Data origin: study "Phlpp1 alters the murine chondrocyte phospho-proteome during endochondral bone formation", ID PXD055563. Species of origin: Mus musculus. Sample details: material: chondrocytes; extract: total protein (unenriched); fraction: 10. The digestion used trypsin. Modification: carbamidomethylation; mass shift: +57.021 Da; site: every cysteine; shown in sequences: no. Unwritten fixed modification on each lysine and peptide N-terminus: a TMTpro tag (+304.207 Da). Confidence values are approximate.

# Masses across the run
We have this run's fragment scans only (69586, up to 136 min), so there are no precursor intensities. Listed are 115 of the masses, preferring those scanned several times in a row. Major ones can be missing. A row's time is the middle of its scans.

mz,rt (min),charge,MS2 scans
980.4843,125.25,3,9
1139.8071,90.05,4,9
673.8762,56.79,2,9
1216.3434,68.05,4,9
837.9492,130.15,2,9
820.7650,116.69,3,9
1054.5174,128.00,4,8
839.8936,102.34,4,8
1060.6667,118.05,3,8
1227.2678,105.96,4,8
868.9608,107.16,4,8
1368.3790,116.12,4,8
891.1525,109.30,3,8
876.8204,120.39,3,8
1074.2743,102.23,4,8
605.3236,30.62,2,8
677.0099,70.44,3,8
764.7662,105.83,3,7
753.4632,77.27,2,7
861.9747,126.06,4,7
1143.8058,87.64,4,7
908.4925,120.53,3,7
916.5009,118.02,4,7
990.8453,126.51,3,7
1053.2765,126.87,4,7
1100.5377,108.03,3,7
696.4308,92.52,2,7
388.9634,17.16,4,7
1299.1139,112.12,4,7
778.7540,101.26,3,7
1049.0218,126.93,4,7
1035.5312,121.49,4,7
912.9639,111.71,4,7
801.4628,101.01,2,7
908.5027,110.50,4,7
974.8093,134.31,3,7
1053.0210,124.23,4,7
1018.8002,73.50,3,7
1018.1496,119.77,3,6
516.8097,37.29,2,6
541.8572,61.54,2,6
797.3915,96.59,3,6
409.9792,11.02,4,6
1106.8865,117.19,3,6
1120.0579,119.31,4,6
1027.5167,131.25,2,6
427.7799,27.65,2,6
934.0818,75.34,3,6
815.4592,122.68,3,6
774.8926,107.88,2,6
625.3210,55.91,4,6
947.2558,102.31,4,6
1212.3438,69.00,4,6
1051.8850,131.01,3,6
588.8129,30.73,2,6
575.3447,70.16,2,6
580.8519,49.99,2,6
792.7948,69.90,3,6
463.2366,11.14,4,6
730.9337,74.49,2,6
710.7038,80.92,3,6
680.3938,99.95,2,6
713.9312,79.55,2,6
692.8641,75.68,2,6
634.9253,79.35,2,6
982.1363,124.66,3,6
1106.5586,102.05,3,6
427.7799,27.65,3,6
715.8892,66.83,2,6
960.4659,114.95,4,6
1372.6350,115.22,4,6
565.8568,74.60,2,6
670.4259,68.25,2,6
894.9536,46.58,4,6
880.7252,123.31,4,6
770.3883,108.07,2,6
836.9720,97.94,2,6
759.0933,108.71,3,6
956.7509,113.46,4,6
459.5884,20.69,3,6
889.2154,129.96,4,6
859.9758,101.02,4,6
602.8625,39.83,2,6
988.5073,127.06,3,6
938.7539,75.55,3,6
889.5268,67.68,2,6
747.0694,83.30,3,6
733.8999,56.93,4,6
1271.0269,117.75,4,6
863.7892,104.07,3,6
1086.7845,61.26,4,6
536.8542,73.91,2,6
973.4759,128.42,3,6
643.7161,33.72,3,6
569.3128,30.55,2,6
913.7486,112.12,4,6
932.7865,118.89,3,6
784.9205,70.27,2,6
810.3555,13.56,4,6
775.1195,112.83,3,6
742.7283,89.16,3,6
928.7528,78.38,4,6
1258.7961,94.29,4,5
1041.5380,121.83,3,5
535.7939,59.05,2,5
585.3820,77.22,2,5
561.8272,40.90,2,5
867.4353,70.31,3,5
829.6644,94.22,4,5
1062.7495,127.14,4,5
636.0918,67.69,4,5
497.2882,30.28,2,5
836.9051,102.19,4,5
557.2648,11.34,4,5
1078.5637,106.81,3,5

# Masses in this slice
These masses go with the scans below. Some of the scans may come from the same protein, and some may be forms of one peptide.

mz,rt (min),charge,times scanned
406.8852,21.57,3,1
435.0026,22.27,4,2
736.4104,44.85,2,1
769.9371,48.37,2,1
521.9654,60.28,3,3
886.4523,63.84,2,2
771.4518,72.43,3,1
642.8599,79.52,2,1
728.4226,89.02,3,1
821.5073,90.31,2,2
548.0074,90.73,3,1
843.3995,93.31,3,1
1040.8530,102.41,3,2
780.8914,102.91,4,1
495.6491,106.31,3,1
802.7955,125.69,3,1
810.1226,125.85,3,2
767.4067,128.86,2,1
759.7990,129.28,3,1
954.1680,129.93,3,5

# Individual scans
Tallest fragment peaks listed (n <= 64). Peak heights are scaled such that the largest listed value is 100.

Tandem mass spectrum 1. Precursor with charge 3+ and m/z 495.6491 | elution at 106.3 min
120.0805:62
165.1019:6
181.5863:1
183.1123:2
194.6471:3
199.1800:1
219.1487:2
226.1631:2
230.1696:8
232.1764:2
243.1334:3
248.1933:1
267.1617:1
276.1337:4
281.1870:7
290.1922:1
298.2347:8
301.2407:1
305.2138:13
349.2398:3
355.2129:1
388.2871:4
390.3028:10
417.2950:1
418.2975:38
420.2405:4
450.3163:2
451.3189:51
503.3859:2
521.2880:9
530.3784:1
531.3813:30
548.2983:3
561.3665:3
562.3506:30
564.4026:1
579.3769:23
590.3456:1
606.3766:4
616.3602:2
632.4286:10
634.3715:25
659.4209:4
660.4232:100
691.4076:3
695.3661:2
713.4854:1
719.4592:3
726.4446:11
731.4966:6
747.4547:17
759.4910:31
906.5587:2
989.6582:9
Explained peaks:
ion	m/z
y1 +K	451.3189
y1(2+)	226.1631
y2 +Q	579.3769
y2(2+)	290.1922
y3 +F	726.4446
b1 +I	418.2975
b2 +L	531.3813
b3 +E	660.4232
b4 +V	759.4910
b5 +F	906.5587
y2-18	561.3665
y2-17	562.3506
y3-17(2+)	355.2129
a1	390.3028
a2	503.3859
a3	632.4286
a4	731.4966
LE internal	243.1334
FQ internal	276.1337
F immonium	120.0805
intact tag	305.2138
ID: ILEVFQK (confident, 99%)
From: FAT atypical cadherin 1 (Fat1, A0A1L1SQU7)

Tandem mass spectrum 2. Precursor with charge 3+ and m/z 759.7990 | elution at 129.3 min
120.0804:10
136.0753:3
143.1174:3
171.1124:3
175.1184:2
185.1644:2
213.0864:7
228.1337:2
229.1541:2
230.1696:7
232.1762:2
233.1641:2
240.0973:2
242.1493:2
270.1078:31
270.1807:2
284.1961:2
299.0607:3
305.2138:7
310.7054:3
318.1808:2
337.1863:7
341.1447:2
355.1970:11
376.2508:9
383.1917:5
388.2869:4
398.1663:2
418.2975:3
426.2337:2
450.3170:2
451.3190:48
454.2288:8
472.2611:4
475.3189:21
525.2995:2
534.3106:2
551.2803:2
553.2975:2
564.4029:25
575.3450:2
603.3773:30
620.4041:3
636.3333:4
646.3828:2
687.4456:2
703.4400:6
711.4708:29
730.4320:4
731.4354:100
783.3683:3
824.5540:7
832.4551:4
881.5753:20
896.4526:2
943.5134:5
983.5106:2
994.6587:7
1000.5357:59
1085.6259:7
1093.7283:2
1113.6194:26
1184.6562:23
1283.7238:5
Explained peaks:
ion	m/z
y1 +K	451.3190
y2 +L	564.4029
y3 +F	711.4708
y4 +I	824.5540
y5 +G	881.5753
y6 +L	994.6587
y7 +V	1093.7283
b1 +A	376.2508
b2 +V	475.3189
b3 +Q	603.3773
b4 +Q	731.4354
b6 +PD	943.5134
b7 +G	1000.5357
b8 +L	1113.6194
b9 +A	1184.6562
b10 +V	1283.7238
b7-17	983.5106
a4	703.4400
a8	1085.6259
GL-28 internal	143.1174
GL internal	171.1124
PD internal	213.0864
VQ internal	228.1337
GLA internal	242.1493
PDG internal	270.1078
VLG internal	270.1807
LAV internal	284.1961
GIF internal	318.1808
QPD internal	341.1447
PDGL internal	383.1917
QPDG internal	398.1663
PDGLA internal	454.2288
PDGLAV internal	553.2975
F immonium	120.0804
intact tag	305.2138
ID: AVQQPDGLAVLGIFLK (confident, 99%)
From: Carbonic anhydrase 2 (Ca2, P00920)

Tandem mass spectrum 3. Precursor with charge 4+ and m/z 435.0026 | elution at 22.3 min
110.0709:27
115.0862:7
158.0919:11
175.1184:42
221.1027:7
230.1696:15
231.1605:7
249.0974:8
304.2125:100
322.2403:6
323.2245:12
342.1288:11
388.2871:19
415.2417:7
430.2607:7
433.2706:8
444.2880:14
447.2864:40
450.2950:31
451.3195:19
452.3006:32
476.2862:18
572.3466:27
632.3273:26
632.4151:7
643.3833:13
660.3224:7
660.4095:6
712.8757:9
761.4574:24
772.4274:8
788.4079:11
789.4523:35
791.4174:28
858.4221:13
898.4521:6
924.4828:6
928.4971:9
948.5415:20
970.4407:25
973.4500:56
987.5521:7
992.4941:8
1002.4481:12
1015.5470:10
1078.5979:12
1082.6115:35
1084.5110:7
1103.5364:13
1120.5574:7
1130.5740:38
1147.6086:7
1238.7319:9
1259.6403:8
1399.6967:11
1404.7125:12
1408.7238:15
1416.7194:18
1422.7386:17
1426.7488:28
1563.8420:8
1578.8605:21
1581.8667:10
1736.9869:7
Explained peaks:
ion	m/z
y1 +R	175.1184
y2(2+) +K	304.2125
y5 +PED	948.5415
b1(2+) +R	231.1605
b3 +QA	660.4095
b4 +E	789.4523
b6 +PE	1015.5470
b7 +D	1130.5740
y1-17	158.0919
b2-17	572.3466
b3-17	643.3833
b4-17	772.4274
a3	632.4151
a4	761.4574
a6	987.5521
parent	1736.9869
PED internal	342.1288
ID: RQAEPEDKR (confident, 99%)
From: FAT atypical cadherin 1 (Fat1, A0A1L1SQU7)

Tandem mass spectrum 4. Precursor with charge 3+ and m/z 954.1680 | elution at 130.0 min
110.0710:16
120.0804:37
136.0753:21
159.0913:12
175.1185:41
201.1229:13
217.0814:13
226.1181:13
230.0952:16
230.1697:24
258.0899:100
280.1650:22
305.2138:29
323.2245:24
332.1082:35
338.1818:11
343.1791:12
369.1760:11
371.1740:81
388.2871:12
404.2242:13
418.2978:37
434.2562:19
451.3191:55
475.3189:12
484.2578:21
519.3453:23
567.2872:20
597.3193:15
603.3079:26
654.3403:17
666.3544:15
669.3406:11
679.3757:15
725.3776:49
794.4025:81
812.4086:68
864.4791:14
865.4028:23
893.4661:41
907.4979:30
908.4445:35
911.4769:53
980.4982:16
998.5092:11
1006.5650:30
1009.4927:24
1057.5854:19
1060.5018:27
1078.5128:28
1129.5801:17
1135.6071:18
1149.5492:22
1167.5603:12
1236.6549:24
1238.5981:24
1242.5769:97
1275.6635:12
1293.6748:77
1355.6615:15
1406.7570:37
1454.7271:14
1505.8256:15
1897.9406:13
Explained peaks:
ion	m/z
y1 +R	175.1185
y4 +AAS	404.2242
y5 +Y	567.2872
y6 +V	666.3544
y8 +LQ	907.4979
y9 +V	1006.5650
y10 +E	1135.6071
y11 +T	1236.6549
y12 +G	1293.6748
y13 +I	1406.7570
y14 +V	1505.8256
b1 +E	434.2562
b2 +Y	597.3193
b3 +G	654.3403
b4 +A	725.3776
b5 +S	812.4086
b6 +V	911.4769
b7 +S	998.5092
b9 +ED	1242.5769
b10 +I	1355.6615
b11 +V	1454.7271
y12-18	1275.6635
b6-18	893.4661
b7-18	980.4982
SE internal	217.0814
SED internal	332.1082
Y immonium	136.0753
intact tag	305.2138
ID: EYGASVSEDIVIGTEVLQVYAASR (confident, 99%)
From: FAT atypical cadherin 1 (Fat1, A0A1L1SQU7)

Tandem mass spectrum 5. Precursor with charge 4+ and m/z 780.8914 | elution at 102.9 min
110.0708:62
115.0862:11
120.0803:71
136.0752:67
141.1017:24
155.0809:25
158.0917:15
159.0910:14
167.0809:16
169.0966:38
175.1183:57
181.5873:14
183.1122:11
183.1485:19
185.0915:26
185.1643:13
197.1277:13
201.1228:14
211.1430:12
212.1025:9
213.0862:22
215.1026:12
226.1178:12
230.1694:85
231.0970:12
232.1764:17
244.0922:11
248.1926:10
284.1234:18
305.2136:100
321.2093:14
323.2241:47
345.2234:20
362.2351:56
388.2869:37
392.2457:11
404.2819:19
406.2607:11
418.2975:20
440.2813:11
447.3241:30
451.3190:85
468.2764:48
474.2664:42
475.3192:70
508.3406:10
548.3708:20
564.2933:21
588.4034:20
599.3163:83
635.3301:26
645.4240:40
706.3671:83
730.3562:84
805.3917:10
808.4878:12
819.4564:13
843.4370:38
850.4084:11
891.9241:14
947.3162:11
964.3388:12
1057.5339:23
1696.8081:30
Explained peaks:
ion	m/z
y1 +R	175.1183
y3 +GL	345.2234
y4 +E	474.2664
y17(2+)	891.9241
b1 +Y	468.2764
b2 +M	599.3163
b3 +M	730.3562
b4 +I	843.4370
b6 +VD	1057.5339
y1-17	158.0917
a1	440.2813
AGP internal	226.1178
DPA internal	284.1234
Y immonium	136.0752
intact tag	305.2136
ID: YMMIVDPAISSAGPAGSYRPYDEGLR (fairly confident, 90%)
From: Lysosomal alpha-glucosidase (Gaa, P70699)

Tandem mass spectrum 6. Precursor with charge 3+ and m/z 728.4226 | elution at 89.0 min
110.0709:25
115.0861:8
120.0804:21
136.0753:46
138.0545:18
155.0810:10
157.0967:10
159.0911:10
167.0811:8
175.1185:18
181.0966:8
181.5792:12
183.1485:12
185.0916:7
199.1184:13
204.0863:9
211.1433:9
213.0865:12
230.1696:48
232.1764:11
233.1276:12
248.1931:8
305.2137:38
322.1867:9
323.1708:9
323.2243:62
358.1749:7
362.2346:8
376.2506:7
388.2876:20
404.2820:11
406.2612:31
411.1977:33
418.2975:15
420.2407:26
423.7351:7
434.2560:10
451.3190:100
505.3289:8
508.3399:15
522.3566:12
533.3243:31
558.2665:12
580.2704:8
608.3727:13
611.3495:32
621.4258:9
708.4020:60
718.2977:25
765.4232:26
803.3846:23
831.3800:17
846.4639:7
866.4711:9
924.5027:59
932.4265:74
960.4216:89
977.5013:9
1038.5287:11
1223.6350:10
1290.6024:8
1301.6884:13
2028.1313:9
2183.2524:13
Explained peaks:
ion	m/z
y1 +K	451.3190
y2 +G	508.3399
y3 +I	621.4258
b1 +G	362.2346
b3 +VF	608.3727
parent	2183.2524
F immonium	120.0804
intact tag	305.2137
ID: GVFITN[Deamidated]ETGQPLIGK (doubtful, 25%) or IRGGRCAVLNCLGK as its M+1 isotope (doubtful, 10%) or anything else (leaning, 65%)
From: Lysosomal alpha-glucosidase (Gaa, P70699), if the peptide is right

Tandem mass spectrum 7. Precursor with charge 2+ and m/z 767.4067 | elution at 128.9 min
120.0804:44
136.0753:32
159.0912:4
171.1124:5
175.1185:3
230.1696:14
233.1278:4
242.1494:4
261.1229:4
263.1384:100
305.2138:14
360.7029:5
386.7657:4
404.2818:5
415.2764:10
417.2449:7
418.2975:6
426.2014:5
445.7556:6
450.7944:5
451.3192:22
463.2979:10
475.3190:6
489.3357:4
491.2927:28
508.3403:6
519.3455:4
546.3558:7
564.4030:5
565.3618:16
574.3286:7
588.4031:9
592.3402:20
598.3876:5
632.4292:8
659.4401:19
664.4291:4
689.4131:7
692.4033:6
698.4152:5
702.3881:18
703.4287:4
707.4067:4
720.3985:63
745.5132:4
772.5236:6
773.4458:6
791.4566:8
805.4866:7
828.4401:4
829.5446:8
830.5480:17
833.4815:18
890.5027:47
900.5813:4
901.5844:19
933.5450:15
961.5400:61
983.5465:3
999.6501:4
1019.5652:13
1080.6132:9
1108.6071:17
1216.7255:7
Explained peaks:
ion	m/z
y2 +PF	263.1384
y3 +Y	426.2014
b1 +W	491.2927
b2 +T	592.3402
b3 +Q	720.3985
b4 +L	833.4815
b5 +G	890.5027
b6 +A	961.5400
b7 +F	1108.6071
b2-18	574.3286
b3-18	702.3881
a1	463.2979
a3	692.4033
a4	805.4866
a6	933.5450
a7	1080.6132
LG internal	171.1124
YP-28 internal	233.1278
QL internal	242.1494
YP internal	261.1229
F immonium	120.0804
Y immonium	136.0753
W immonium	159.0912
intact tag	305.2138
ID: WTQLGAFYPF (confident, 99%)
From: Lysosomal alpha-glucosidase (Gaa, P70699)

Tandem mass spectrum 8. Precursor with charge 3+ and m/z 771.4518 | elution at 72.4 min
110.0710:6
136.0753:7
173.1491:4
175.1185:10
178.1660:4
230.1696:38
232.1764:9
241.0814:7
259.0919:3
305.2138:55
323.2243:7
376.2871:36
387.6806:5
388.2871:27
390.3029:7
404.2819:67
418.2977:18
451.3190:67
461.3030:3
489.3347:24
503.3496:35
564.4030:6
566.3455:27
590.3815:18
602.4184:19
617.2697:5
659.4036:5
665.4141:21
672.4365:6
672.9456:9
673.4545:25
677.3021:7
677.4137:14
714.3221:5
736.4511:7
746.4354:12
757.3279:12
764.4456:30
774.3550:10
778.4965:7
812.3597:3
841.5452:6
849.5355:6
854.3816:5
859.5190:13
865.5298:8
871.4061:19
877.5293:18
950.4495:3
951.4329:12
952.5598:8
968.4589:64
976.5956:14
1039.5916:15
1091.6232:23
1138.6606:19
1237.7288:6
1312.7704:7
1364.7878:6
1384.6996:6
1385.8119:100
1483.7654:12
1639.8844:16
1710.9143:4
Explained peaks:
ion	m/z
y1 +R	175.1185
y6	677.3021
y7 +P	774.3550
y7(2+)	387.6806
y8 +P	871.4061
y9 +P	968.4589
y13	1639.8844
y14 +A	1710.9143
b1 +L	418.2977
b2 +A	489.3347
b3 +L	602.4184
b4 +A	673.4545
b6 +PA	841.5452
b8(2+) +AK	672.9456
y7-17	757.3279
y8-17	854.3816
y9-18	950.4495
y9-17	951.4329
a1	390.3029
PAAK internal	672.4365
intact tag	305.2138
ID: LALAPAAKPPPPGTCSR (confident, 99%)
From: Cytoplasmic tRNA 2-thiolation protein 1 (Ctu1, Q99J10)
Probable co-eluting peptide: VVSSSIVDK, charge 2, m/z 771.47; its peaks: y1 451.3190, b2 503.3496, y2 566.3455, b3 590.3815, y3 665.4141, b4 677.4137, b5 764.4456, y4 778.4965, y5 865.5298, b6 877.5293, y6 952.5598, b7 976.5956, y7 1039.5916, b8 1091.6232, y8 1138.6606

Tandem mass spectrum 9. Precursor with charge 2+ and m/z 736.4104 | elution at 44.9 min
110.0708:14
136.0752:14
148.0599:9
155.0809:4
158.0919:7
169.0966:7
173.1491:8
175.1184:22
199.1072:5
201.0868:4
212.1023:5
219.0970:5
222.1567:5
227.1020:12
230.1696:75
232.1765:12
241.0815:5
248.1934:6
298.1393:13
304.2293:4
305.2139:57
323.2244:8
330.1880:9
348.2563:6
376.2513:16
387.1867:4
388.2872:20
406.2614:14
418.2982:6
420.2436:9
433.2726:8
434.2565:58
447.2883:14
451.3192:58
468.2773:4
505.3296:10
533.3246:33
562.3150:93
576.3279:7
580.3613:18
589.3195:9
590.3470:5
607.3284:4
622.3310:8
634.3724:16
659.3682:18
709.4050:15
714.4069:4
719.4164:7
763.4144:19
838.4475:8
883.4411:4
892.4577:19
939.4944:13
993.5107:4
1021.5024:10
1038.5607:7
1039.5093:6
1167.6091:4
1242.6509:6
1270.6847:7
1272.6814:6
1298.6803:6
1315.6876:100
Explained peaks:
ion	m/z
y1 +K	451.3192
y2 +E	580.3613
y3 +E	709.4050
y4 +E	838.4475
y5 +T	939.4944
y6 +V	1038.5607
b1 +E	434.2565
b2 +V	533.3246
b3 +T	634.3724
b4 +E	763.4144
b5 +E	892.4577
b6 +E	1021.5024
a1	406.2614
a2	505.3296
a6	993.5107
intact tag	305.2139
ID: EVTEEEK (confident, 99%)
From: Histone deacetylase 1 (Hdac1, O09106)

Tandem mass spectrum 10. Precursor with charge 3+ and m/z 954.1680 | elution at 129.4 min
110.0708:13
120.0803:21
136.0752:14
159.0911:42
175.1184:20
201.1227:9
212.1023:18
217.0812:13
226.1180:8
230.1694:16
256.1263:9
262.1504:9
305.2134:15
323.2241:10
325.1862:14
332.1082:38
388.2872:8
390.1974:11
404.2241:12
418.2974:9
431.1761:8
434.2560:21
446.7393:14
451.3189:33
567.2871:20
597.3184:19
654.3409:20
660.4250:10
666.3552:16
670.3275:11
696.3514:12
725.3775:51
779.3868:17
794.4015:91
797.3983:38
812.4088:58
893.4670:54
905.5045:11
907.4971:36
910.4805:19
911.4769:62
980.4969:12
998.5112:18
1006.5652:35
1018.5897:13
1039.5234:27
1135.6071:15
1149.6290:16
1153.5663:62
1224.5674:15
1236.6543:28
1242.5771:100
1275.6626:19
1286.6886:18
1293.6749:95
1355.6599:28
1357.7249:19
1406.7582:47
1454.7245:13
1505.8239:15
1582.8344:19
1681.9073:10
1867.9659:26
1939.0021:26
The same precursor as scan 4. The peaks in common include scan 4's y6, y8, y9, y10, y11, y12, y13 and y14.
Explained peaks:
ion	m/z
y1 +R	175.1184
y2 +S	262.1504
y4 +AA	404.2241
y5 +Y	567.2871
y6 +V	666.3552
y8 +LQ	907.4971
y9 +V	1006.5652
y10 +E	1135.6071
y11 +T	1236.6543
y12 +G	1293.6749
y13 +I	1406.7582
y14 +V	1505.8239
b1 +E	434.2560
b2 +Y	597.3184
b3 +G	654.3409
b4 +A	725.3775
b5 +S	812.4088
b6 +V	911.4769
b7 +S	998.5112
b9 +ED	1242.5771
b10 +I	1355.6599
b11 +V	1454.7245
y12-18	1275.6626
b6-18	893.4670
b7-18	980.4969
b9-18	1224.5674
SE internal	217.0812
SED internal	332.1082
VSED internal	431.1761
Y immonium	136.0752
intact tag	305.2134
ID: EYGASVSEDIVIGTEVLQVYAASR (confident, 99%)
From: FAT atypical cadherin 1 (Fat1, A0A1L1SQU7)

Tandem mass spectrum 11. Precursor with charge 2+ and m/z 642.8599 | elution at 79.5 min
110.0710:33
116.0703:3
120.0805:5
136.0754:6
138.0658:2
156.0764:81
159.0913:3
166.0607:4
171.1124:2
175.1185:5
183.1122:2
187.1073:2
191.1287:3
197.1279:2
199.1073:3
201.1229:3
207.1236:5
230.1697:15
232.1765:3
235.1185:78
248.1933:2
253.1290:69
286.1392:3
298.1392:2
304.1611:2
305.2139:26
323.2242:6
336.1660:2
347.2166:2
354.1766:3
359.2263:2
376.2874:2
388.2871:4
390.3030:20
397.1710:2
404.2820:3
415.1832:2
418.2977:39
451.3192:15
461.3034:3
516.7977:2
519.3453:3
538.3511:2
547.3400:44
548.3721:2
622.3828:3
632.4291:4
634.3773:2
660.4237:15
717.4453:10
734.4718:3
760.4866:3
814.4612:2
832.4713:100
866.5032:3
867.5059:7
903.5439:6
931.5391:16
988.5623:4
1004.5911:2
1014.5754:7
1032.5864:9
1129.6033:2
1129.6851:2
Explained peaks:
ion	m/z
y1 +R	175.1185
b1 +L	418.2977
b2 +E	547.3400
b3 +I	660.4237
b4 +G	717.4453
a1	390.3030
a2	519.3453
a3	632.4291
Y immonium	136.0754
intact tag	305.2139
ID: LEIGTEYR (tentative, 45%) or anything else (tentative, 55%)
From: Lipocalin/cytosolic fatty-acid binding domain-containing protein (Q9D0H8), if the peptide is right

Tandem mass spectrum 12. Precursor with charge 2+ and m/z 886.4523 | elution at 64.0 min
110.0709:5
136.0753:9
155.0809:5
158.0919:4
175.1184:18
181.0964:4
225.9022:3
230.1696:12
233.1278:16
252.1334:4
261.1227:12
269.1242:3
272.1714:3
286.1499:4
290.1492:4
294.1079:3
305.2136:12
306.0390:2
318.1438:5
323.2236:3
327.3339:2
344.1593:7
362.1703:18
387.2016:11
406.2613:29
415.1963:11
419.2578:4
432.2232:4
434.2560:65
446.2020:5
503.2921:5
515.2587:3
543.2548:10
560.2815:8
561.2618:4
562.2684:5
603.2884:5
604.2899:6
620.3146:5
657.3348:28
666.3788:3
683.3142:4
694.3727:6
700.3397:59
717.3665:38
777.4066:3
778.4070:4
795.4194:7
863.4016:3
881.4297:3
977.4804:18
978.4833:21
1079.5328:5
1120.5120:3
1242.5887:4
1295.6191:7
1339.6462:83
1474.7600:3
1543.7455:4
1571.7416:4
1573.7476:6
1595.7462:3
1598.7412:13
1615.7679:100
Explained peaks:
ion	m/z
y1 +R	175.1184
y5	620.3146
y6 +P	717.3665
y8 +PY	977.4804
b1 +E	434.2560
b3 +PY	694.3727
b4 +T	795.4194
y1-17	158.0919
y2-17	286.1499
y5-17	603.2884
y6-17	700.3397
y7-17	863.4016
b4-18	777.4066
a1	406.2613
a3	666.3788
PPG internal	252.1334
PGY internal	318.1438
PYT-18 internal	344.1593
PYT internal	362.1703
YPPG internal	415.1963
PGYQ internal	446.2020
PPGYQ internal	543.2548
Y immonium	136.0753
intact tag	305.2136
y8 13C	978.4833
ID: EPYTPYPPGYQR (confident, 99%)
From: FAT atypical cadherin 1 (Fat1, A0A1L1SQU7)

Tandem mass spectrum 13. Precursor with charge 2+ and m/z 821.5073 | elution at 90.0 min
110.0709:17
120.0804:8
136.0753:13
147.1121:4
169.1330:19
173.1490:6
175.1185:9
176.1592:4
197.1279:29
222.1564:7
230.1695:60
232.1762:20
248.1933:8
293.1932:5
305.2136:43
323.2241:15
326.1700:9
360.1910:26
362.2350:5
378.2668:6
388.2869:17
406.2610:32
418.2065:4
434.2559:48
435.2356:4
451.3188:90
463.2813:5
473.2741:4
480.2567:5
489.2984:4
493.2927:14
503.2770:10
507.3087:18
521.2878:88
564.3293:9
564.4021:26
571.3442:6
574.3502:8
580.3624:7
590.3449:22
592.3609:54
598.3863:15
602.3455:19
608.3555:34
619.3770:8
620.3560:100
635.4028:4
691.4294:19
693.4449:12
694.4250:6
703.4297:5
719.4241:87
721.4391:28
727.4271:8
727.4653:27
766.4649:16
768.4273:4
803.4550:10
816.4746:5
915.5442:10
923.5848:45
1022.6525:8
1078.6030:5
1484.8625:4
Explained peaks:
ion	m/z
y1 +K	451.3188
y2 +I	564.4021
y3 +Y	727.4653
y5 +PV	923.5848
y6 +V	1022.6525
b1 +E	434.2559
b2 +S	521.2878
b3 +V	620.3560
b4 +V	719.4241
b5 +P	816.4746
b6 +V	915.5442
b7 +Y	1078.6030
b2-18	503.2770
b3-18	602.3455
a1	406.2610
a2	493.2927
a3	592.3609
a4	691.4294
VP-28 internal	169.1330
VP internal	197.1279
PVY internal	360.1910
PVYI internal	473.2741
Y immonium	136.0753
intact tag	305.2136
ID: ESVVPVYIK (confident, 99%)
From: FAT atypical cadherin 1 (Fat1, A0A1L1SQU7)

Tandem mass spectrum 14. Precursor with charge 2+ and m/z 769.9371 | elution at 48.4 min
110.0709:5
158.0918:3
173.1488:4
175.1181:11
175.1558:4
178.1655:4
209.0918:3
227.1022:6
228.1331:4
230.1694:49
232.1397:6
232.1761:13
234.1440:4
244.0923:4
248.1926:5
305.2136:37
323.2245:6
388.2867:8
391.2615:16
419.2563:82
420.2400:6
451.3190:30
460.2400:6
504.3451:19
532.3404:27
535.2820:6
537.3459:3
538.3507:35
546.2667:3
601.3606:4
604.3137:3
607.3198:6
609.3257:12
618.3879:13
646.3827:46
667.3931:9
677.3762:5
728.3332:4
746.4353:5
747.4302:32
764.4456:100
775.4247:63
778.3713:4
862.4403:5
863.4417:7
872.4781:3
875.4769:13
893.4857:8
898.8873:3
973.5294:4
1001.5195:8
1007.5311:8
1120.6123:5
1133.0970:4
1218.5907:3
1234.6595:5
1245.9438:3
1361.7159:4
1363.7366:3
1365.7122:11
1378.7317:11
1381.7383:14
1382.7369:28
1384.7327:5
Explained peaks:
ion	m/z
y1 +K	451.3190
y2 +S	538.3507
y3 +E	667.3931
y4 +P	764.4456
y5 +E	893.4857
y6 +N	1007.5311
y7 +L	1120.6123
b1 +N	419.2563
b2 +L	532.3404
b3 +N	646.3827
b4 +E	775.4247
b5 +P	872.4781
b6 +E	1001.5195
y4-18	746.4353
y5-18	875.4769
a1	391.2615
a2	504.3451
a3	618.3879
a4	747.4302
a6	973.5294
EP-18 internal	209.0918
EP internal	227.1022
LN internal	228.1331
NE internal	244.0923
intact tag	305.2136
ID: NLNEPESK (confident, 99%)
From: Serine/threonine-protein kinase MARK2 (Mark2, Q05512)

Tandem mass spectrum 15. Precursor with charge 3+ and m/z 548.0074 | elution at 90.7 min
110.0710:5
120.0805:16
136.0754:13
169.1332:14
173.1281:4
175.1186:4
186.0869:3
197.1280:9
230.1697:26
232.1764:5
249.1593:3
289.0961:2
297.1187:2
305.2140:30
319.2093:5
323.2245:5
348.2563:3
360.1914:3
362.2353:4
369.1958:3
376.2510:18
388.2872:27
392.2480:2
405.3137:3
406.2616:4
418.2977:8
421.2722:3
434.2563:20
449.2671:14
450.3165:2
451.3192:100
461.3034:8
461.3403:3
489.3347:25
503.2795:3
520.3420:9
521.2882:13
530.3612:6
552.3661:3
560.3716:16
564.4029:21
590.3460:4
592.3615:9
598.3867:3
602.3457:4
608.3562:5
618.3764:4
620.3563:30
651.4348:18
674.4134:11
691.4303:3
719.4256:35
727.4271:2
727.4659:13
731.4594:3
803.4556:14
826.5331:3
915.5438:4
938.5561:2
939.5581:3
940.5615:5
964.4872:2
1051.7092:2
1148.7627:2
Same neutral mass as scan 13, at another charge. The peaks in common include that scan's b1, b2, b3, b4, b6, y1, y2 and y3.
Explained peaks:
ion	m/z
y1 +K	451.3192
y2 +I	564.4029
y3 +Y	727.4659
y4 +V	826.5331
b1 +E	434.2563
b2 +S	521.2882
b3 +V	620.3563
b4 +V	719.4256
b6 +PV	915.5438
b2-18	503.2795
b3-18	602.3457
a1	406.2616
a3	592.3615
a4	691.4303
VP-28 internal	169.1332
VP internal	197.1280
PVY internal	360.1914
Y immonium	136.0754
intact tag	305.2140
ID: ESVVPVYIK (confident, 99%)
From: FAT atypical cadherin 1 (Fat1, A0A1L1SQU7)

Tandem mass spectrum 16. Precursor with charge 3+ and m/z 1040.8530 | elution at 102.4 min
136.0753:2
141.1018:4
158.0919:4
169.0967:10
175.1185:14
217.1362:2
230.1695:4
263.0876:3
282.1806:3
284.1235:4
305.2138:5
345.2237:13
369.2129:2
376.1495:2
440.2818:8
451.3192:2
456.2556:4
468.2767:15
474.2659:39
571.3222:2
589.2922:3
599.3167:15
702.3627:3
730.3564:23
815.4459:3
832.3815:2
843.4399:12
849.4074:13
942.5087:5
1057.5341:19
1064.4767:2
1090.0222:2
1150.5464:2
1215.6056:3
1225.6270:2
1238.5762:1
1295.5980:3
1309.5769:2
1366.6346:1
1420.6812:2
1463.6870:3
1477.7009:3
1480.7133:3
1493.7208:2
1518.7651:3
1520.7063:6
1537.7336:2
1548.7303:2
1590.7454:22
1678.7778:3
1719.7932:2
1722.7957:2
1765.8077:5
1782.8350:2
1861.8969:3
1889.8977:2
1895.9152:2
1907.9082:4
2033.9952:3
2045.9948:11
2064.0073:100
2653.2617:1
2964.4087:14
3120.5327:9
Same neutral mass as scan 5, at another charge. Recurring here: scan 5's b1, b2, b3, b4, b6, y1, y3 and y4.
Explained peaks:
ion	m/z
y1 +R	175.1185
y3 +GL	345.2237
y4 +E	474.2659
y5 +D	589.2922
y7 +PY	849.4074
y13	1480.7133
y14 +G	1537.7336
y17 +SSA	1782.8350
y18 +I	1895.9152
y20 +PA	2064.0073
y21(2+) +D	1090.0222
y25	2653.2617
b1 +Y	468.2767
b2 +M	599.3167
b3 +M	730.3564
b4 +I	843.4399
b5 +V	942.5087
b6 +D	1057.5341
b8 +PA	1225.6270
y1-17	158.0919
y4-18	456.2556
y7-17	832.3815
y10-17	1238.5762
y11-17	1295.5980
y12-17	1366.6346
y13-17	1463.6870
y14-17	1520.7063
y16-17	1678.7778
y17-17	1765.8077
y20-18	2045.9948
a1	440.2818
a2	571.3222
a3	702.3627
a4	815.4459
parent	3120.5327
PA-28 internal	141.1018
PA internal	169.0967
MM internal	263.0876
PAI internal	282.1806
DPA internal	284.1235
PAIS internal	369.2129
PYD internal	376.1495
Y immonium	136.0753
intact tag	305.2138
ID: YMMIVDPAISSAGPAGSYRPYDEGLR (confident, 99%)
From: Lysosomal alpha-glucosidase (Gaa, P70699)

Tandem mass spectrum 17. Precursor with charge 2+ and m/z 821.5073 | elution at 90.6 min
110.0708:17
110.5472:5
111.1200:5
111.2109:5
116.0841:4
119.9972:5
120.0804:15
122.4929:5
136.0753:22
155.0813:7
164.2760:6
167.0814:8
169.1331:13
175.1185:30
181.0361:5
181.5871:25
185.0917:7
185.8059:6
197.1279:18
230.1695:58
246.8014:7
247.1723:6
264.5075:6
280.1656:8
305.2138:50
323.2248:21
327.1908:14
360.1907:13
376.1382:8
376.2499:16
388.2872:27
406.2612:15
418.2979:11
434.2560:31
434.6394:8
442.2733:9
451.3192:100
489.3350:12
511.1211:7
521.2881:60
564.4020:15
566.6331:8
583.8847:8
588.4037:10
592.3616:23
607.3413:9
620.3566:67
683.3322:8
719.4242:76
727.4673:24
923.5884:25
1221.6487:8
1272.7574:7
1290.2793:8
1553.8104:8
Same precursor as scan 13. Shared peaks include that scan's b1, b2, b3, b4, y1, y2, y3 and y5.
Explained peaks:
ion	m/z
y1 +K	451.3192
y2 +I	564.4020
y3 +Y	727.4673
y5 +PV	923.5884
b1 +E	434.2560
b2 +S	521.2881
b3 +V	620.3566
b4 +V	719.4242
a1	406.2612
a3	592.3616
VP-28 internal	169.1331
VP internal	197.1279
PVY internal	360.1907
Y immonium	136.0753
intact tag	305.2138
ID: ESVVPVYIK (confident, 99%)
From: FAT atypical cadherin 1 (Fat1, A0A1L1SQU7)

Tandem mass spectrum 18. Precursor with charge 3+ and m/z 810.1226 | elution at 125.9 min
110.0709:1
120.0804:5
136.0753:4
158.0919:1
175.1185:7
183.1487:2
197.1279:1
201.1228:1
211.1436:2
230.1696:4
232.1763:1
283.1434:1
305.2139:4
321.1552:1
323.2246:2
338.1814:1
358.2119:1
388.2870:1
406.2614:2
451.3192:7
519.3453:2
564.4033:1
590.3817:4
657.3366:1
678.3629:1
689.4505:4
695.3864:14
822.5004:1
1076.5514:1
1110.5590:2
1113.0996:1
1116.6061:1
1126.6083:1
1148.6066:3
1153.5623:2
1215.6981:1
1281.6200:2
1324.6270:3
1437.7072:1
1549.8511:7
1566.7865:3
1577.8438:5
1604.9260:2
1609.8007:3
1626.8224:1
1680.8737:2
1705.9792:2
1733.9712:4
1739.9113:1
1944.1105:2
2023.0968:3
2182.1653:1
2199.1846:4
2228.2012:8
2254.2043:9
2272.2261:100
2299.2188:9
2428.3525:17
Explained peaks: none
ID: unidentified

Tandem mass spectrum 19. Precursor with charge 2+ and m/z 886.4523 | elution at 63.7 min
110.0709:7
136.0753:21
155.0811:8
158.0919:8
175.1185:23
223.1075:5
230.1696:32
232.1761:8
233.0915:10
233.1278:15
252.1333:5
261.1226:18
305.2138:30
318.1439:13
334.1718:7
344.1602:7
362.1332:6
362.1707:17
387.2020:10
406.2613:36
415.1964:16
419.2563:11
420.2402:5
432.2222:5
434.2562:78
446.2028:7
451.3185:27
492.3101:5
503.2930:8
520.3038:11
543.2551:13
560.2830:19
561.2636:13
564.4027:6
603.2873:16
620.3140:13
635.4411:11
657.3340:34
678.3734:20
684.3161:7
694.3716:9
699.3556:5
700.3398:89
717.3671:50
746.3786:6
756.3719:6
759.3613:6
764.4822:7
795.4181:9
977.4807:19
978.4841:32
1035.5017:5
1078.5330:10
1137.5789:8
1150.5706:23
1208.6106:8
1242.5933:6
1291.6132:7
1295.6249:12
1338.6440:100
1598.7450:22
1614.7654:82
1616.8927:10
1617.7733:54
Same precursor as scan 12 and at about the same time. Shared peaks include that scan's b1, b3, b4, y1, y5, y6 and y8.
Explained peaks:
ion	m/z
y1 +R	175.1185
y5	620.3140
y6 +P	717.3671
y8 +PY	977.4807
y9 +T	1078.5330
y11 +PY	1338.6440
b1 +E	434.2562
b3 +PY	694.3716
b4 +T	795.4181
y1-17	158.0919
y5-17	603.2873
y6-17	700.3398
a1	406.2613
PG internal	155.0811
PY-28 internal	233.1278
PPG internal	252.1333
PY internal	261.1226
PGY internal	318.1439
PYT-18 internal	344.1602
PYT internal	362.1707
YPPG internal	415.1964
PGYQ internal	446.2028
PPGYQ internal	543.2551
Y immonium	136.0753
intact tag	305.2138
ID: EPYTPYPPGYQR (confident, 99%)
From: FAT atypical cadherin 1 (Fat1, A0A1L1SQU7)

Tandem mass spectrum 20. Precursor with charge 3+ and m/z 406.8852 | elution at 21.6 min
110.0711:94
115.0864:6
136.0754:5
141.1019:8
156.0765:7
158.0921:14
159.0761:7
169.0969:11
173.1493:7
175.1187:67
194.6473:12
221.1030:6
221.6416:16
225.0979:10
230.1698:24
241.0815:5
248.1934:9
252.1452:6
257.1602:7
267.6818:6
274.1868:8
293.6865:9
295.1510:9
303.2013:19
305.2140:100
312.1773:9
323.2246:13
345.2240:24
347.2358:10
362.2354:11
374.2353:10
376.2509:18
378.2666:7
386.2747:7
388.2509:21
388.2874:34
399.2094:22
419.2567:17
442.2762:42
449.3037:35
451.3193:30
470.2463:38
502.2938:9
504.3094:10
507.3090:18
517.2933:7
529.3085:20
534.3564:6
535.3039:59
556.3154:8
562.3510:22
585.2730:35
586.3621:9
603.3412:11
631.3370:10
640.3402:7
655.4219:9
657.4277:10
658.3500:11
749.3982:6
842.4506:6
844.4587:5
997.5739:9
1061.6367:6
Explained peaks:
ion	m/z
y1 +R	175.1187
y2 +H	312.1773
y3 +S	399.2094
y4 +A	470.2463
y5 +D	585.2730
b2 +TE	535.3039
b4 +VD	749.3982
y1-17	158.0921
y2-17	295.1510
b2-18	517.2933
a1	378.2666
a2	507.3090
H immonium	110.0711
intact tag	305.2140
ID: TEVDASHR (confident, 99%)
From: Tetratricopeptide repeat protein 21B (Ttc21b, Q0HA38)

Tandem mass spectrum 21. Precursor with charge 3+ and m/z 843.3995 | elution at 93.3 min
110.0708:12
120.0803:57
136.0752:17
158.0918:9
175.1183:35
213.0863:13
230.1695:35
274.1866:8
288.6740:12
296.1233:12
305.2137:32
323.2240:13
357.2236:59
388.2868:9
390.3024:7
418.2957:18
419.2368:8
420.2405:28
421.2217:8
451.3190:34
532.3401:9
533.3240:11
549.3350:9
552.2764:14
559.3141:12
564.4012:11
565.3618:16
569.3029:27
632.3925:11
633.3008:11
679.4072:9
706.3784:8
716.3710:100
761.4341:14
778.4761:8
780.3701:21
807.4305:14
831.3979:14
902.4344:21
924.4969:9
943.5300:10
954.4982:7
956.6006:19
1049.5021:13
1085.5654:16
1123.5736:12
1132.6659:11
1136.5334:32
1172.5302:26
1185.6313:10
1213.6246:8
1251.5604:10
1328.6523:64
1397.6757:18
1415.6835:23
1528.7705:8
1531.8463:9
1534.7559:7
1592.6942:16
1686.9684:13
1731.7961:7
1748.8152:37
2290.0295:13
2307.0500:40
Explained peaks:
ion	m/z
y1 +R	175.1183
y2 +V	274.1866
y3 +M[Oxidation]	421.2217
y5 +PD	633.3008
y6 +F	780.3701
b2(2+) +RD	288.6740
b6	1085.5654
b7 +Q	1213.6246
b8 +D	1328.6523
b9 +S	1415.6835
b12 +FAD	1748.8152
y1-17	158.0918
y3-64	357.2236
y5-64	569.3029
y6-64	716.3710
y7-64	831.3979
y8-64	902.4344
y9-64	1049.5021
y10-64	1136.5334
y11-64	1251.5604
b2-17	559.3141
b3-17	706.3784
b4-17	807.4305
b5-17	954.4982
b9-18	1397.6757
b12-17	1731.7961
a7	1185.6313
F immonium	120.0803
intact tag	305.2137
ID: RDFTFNQDSFADFPDM[Oxidation]VR (confident, 98%)
From: Lysosomal alpha-glucosidase (Gaa, P70699)

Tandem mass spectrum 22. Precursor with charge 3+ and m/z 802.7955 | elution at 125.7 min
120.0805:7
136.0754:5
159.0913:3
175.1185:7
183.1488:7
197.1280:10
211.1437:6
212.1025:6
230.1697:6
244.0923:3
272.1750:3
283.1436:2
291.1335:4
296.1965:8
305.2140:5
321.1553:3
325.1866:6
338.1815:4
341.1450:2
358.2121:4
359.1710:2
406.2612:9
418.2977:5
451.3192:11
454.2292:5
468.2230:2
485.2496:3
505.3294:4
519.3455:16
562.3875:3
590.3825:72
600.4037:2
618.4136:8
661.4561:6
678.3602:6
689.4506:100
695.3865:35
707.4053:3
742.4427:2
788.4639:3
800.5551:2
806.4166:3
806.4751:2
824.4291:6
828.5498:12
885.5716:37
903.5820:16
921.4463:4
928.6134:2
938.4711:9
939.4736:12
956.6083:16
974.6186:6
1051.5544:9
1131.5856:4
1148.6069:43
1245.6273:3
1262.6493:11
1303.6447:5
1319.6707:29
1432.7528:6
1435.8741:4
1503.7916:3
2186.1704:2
Explained peaks:
ion	m/z
y1 +R	175.1185
y2 +Y	338.1815
y3 +F	485.2496
y5 +PL	695.3865
y6 +E	824.4291
y7 +N	938.4711
y8 +L	1051.5544
y9 +P	1148.6069
y10 +N	1262.6493
y11 +G	1319.6707
y12 +I	1432.7528
y13 +A	1503.7916
b1 +T	406.2612
b2 +L	519.3455
b3 +A	590.3825
b4 +V	689.4506
b6 +IT	903.5820
b7 +A	974.6186
y2-17	321.1553
y3-17	468.2230
y5-17	678.3602
y6-18	806.4166
y7-17	921.4463
y9-17	1131.5856
y10-17	1245.6273
b6-18	885.5716
b7-18	956.6083
a3	562.3875
a4	661.4561
PL-28 internal	183.1488
PL internal	211.1437
NP internal	212.1025
NE internal	244.0923
NPL internal	325.1866
NEP internal	341.1450
PLF internal	358.2121
PLNE internal	454.2292
F immonium	120.0805
Y immonium	136.0754
intact tag	305.2140
ID: TLAVITAIGNPLNEPLFYR (confident, 99%)
From: FAT atypical cadherin 1 (Fat1, A0A1L1SQU7)

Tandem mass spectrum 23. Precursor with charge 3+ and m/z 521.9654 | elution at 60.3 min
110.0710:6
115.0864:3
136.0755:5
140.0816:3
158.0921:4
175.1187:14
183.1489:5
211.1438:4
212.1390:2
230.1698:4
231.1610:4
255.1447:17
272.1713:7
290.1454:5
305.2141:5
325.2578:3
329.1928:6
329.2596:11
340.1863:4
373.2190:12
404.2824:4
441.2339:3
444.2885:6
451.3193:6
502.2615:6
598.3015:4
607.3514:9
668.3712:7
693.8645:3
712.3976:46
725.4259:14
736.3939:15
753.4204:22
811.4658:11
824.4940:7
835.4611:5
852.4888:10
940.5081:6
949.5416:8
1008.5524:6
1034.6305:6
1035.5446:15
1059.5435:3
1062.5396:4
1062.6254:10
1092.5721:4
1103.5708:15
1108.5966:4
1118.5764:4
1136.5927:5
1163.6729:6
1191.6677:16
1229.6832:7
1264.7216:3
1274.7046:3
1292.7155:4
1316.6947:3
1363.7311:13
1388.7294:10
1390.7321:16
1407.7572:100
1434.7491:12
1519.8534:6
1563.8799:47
Explained peaks:
ion	m/z
y1 +R	175.1187
y2 +P	272.1713
y3 +T	373.2190
y4 +E	502.2615
y6 +PL	712.3976
y7 +V	811.4658
y8 +E	940.5081
y9 +Y	1103.5708
b1(2+) +R	231.1610
b3 +YE	753.4204
b4 +V	852.4888
b5 +P	949.5416
b6 +L	1062.6254
b7 +E	1191.6677
b8 +T	1292.7155
y1-17	158.0921
y2-17	255.1447
b2-17	607.3514
b3-17	736.3939
b4-17	835.4611
b8-18	1274.7046
a3	725.4259
a4	824.4940
a6	1034.6305
a7	1163.6729
a8	1264.7216
parent	1563.8799
PL-28 internal	183.1489
PL internal	211.1438
PLE internal	340.1863
PLET internal	441.2339
Y immonium	136.0755
intact tag	305.2141
ID: RYEVPLETPR (confident, 99%)
From: Lysosomal alpha-glucosidase (Gaa, P70699)

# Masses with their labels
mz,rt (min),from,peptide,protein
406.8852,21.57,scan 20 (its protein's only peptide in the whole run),TEVDASHR,Ttc21b (rests on one peptide)
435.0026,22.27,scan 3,RQAEPEDKR,Fat1
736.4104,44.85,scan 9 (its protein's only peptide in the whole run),EVTEEEK,Hdac1 (rests on one peptide)
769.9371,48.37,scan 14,NLNEPESK,Mark2
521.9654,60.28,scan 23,RYEVPLETPR,Gaa
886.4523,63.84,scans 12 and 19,EPYTPYPPGYQR,Fat1
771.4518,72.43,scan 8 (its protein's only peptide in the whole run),LALAPAAKPPPPGTCSR,Ctu1 (rests on one peptide)
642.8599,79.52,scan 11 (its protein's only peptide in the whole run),LEIGTEYR (only a guess),"Lipocalin/cytosolic fatty-acid binding domain-containing protein (Q9D0H8), if the peptide is right (rests on one peptide)"
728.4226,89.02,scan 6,GVFITN[Deamidated]ETGQPLIGK (only a guess),"Gaa, if the peptide is right"
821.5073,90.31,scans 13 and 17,ESVVPVYIK,Fat1
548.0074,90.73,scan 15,ESVVPVYIK,Fat1
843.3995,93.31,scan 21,RDFTFNQDSFADFPDM[Oxidation]VR,Gaa
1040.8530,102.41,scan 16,YMMIVDPAISSAGPAGSYRPYDEGLR,Gaa
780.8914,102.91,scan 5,YMMIVDPAISSAGPAGSYRPYDEGLR,Gaa
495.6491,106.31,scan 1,ILEVFQK,Fat1
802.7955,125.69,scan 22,TLAVITAIGNPLNEPLFYR,Fat1
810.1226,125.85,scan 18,unassigned,-
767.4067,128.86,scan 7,WTQLGAFYPF,Gaa
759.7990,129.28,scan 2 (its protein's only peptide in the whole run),AVQQPDGLAVLGIFLK,Ca2 (rests on one peptide)
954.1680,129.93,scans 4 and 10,EYGASVSEDIVIGTEVLQVYAASR,Fat1

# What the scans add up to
- Scans 1, 3, 4, 10, 12, 13, 15, 17, 19 and 22: 6 peptides of FAT atypical cadherin 1 (Fat1, A0A1L1SQU7). These scans cover residues 2022-2040, 2709-2717, 3259-3282, 3755-3761, 4237-4245 and 4571-4582 of its 4645 residues.
- Scans 5, 7, 16, 21 and 23: 4 peptides of Lysosomal alpha-glucosidase (Gaa, P70699). These scans cover residues 190-199, 412-429, 438-463 and 661-670 of its 953 residues. Scan 6 may belong here too.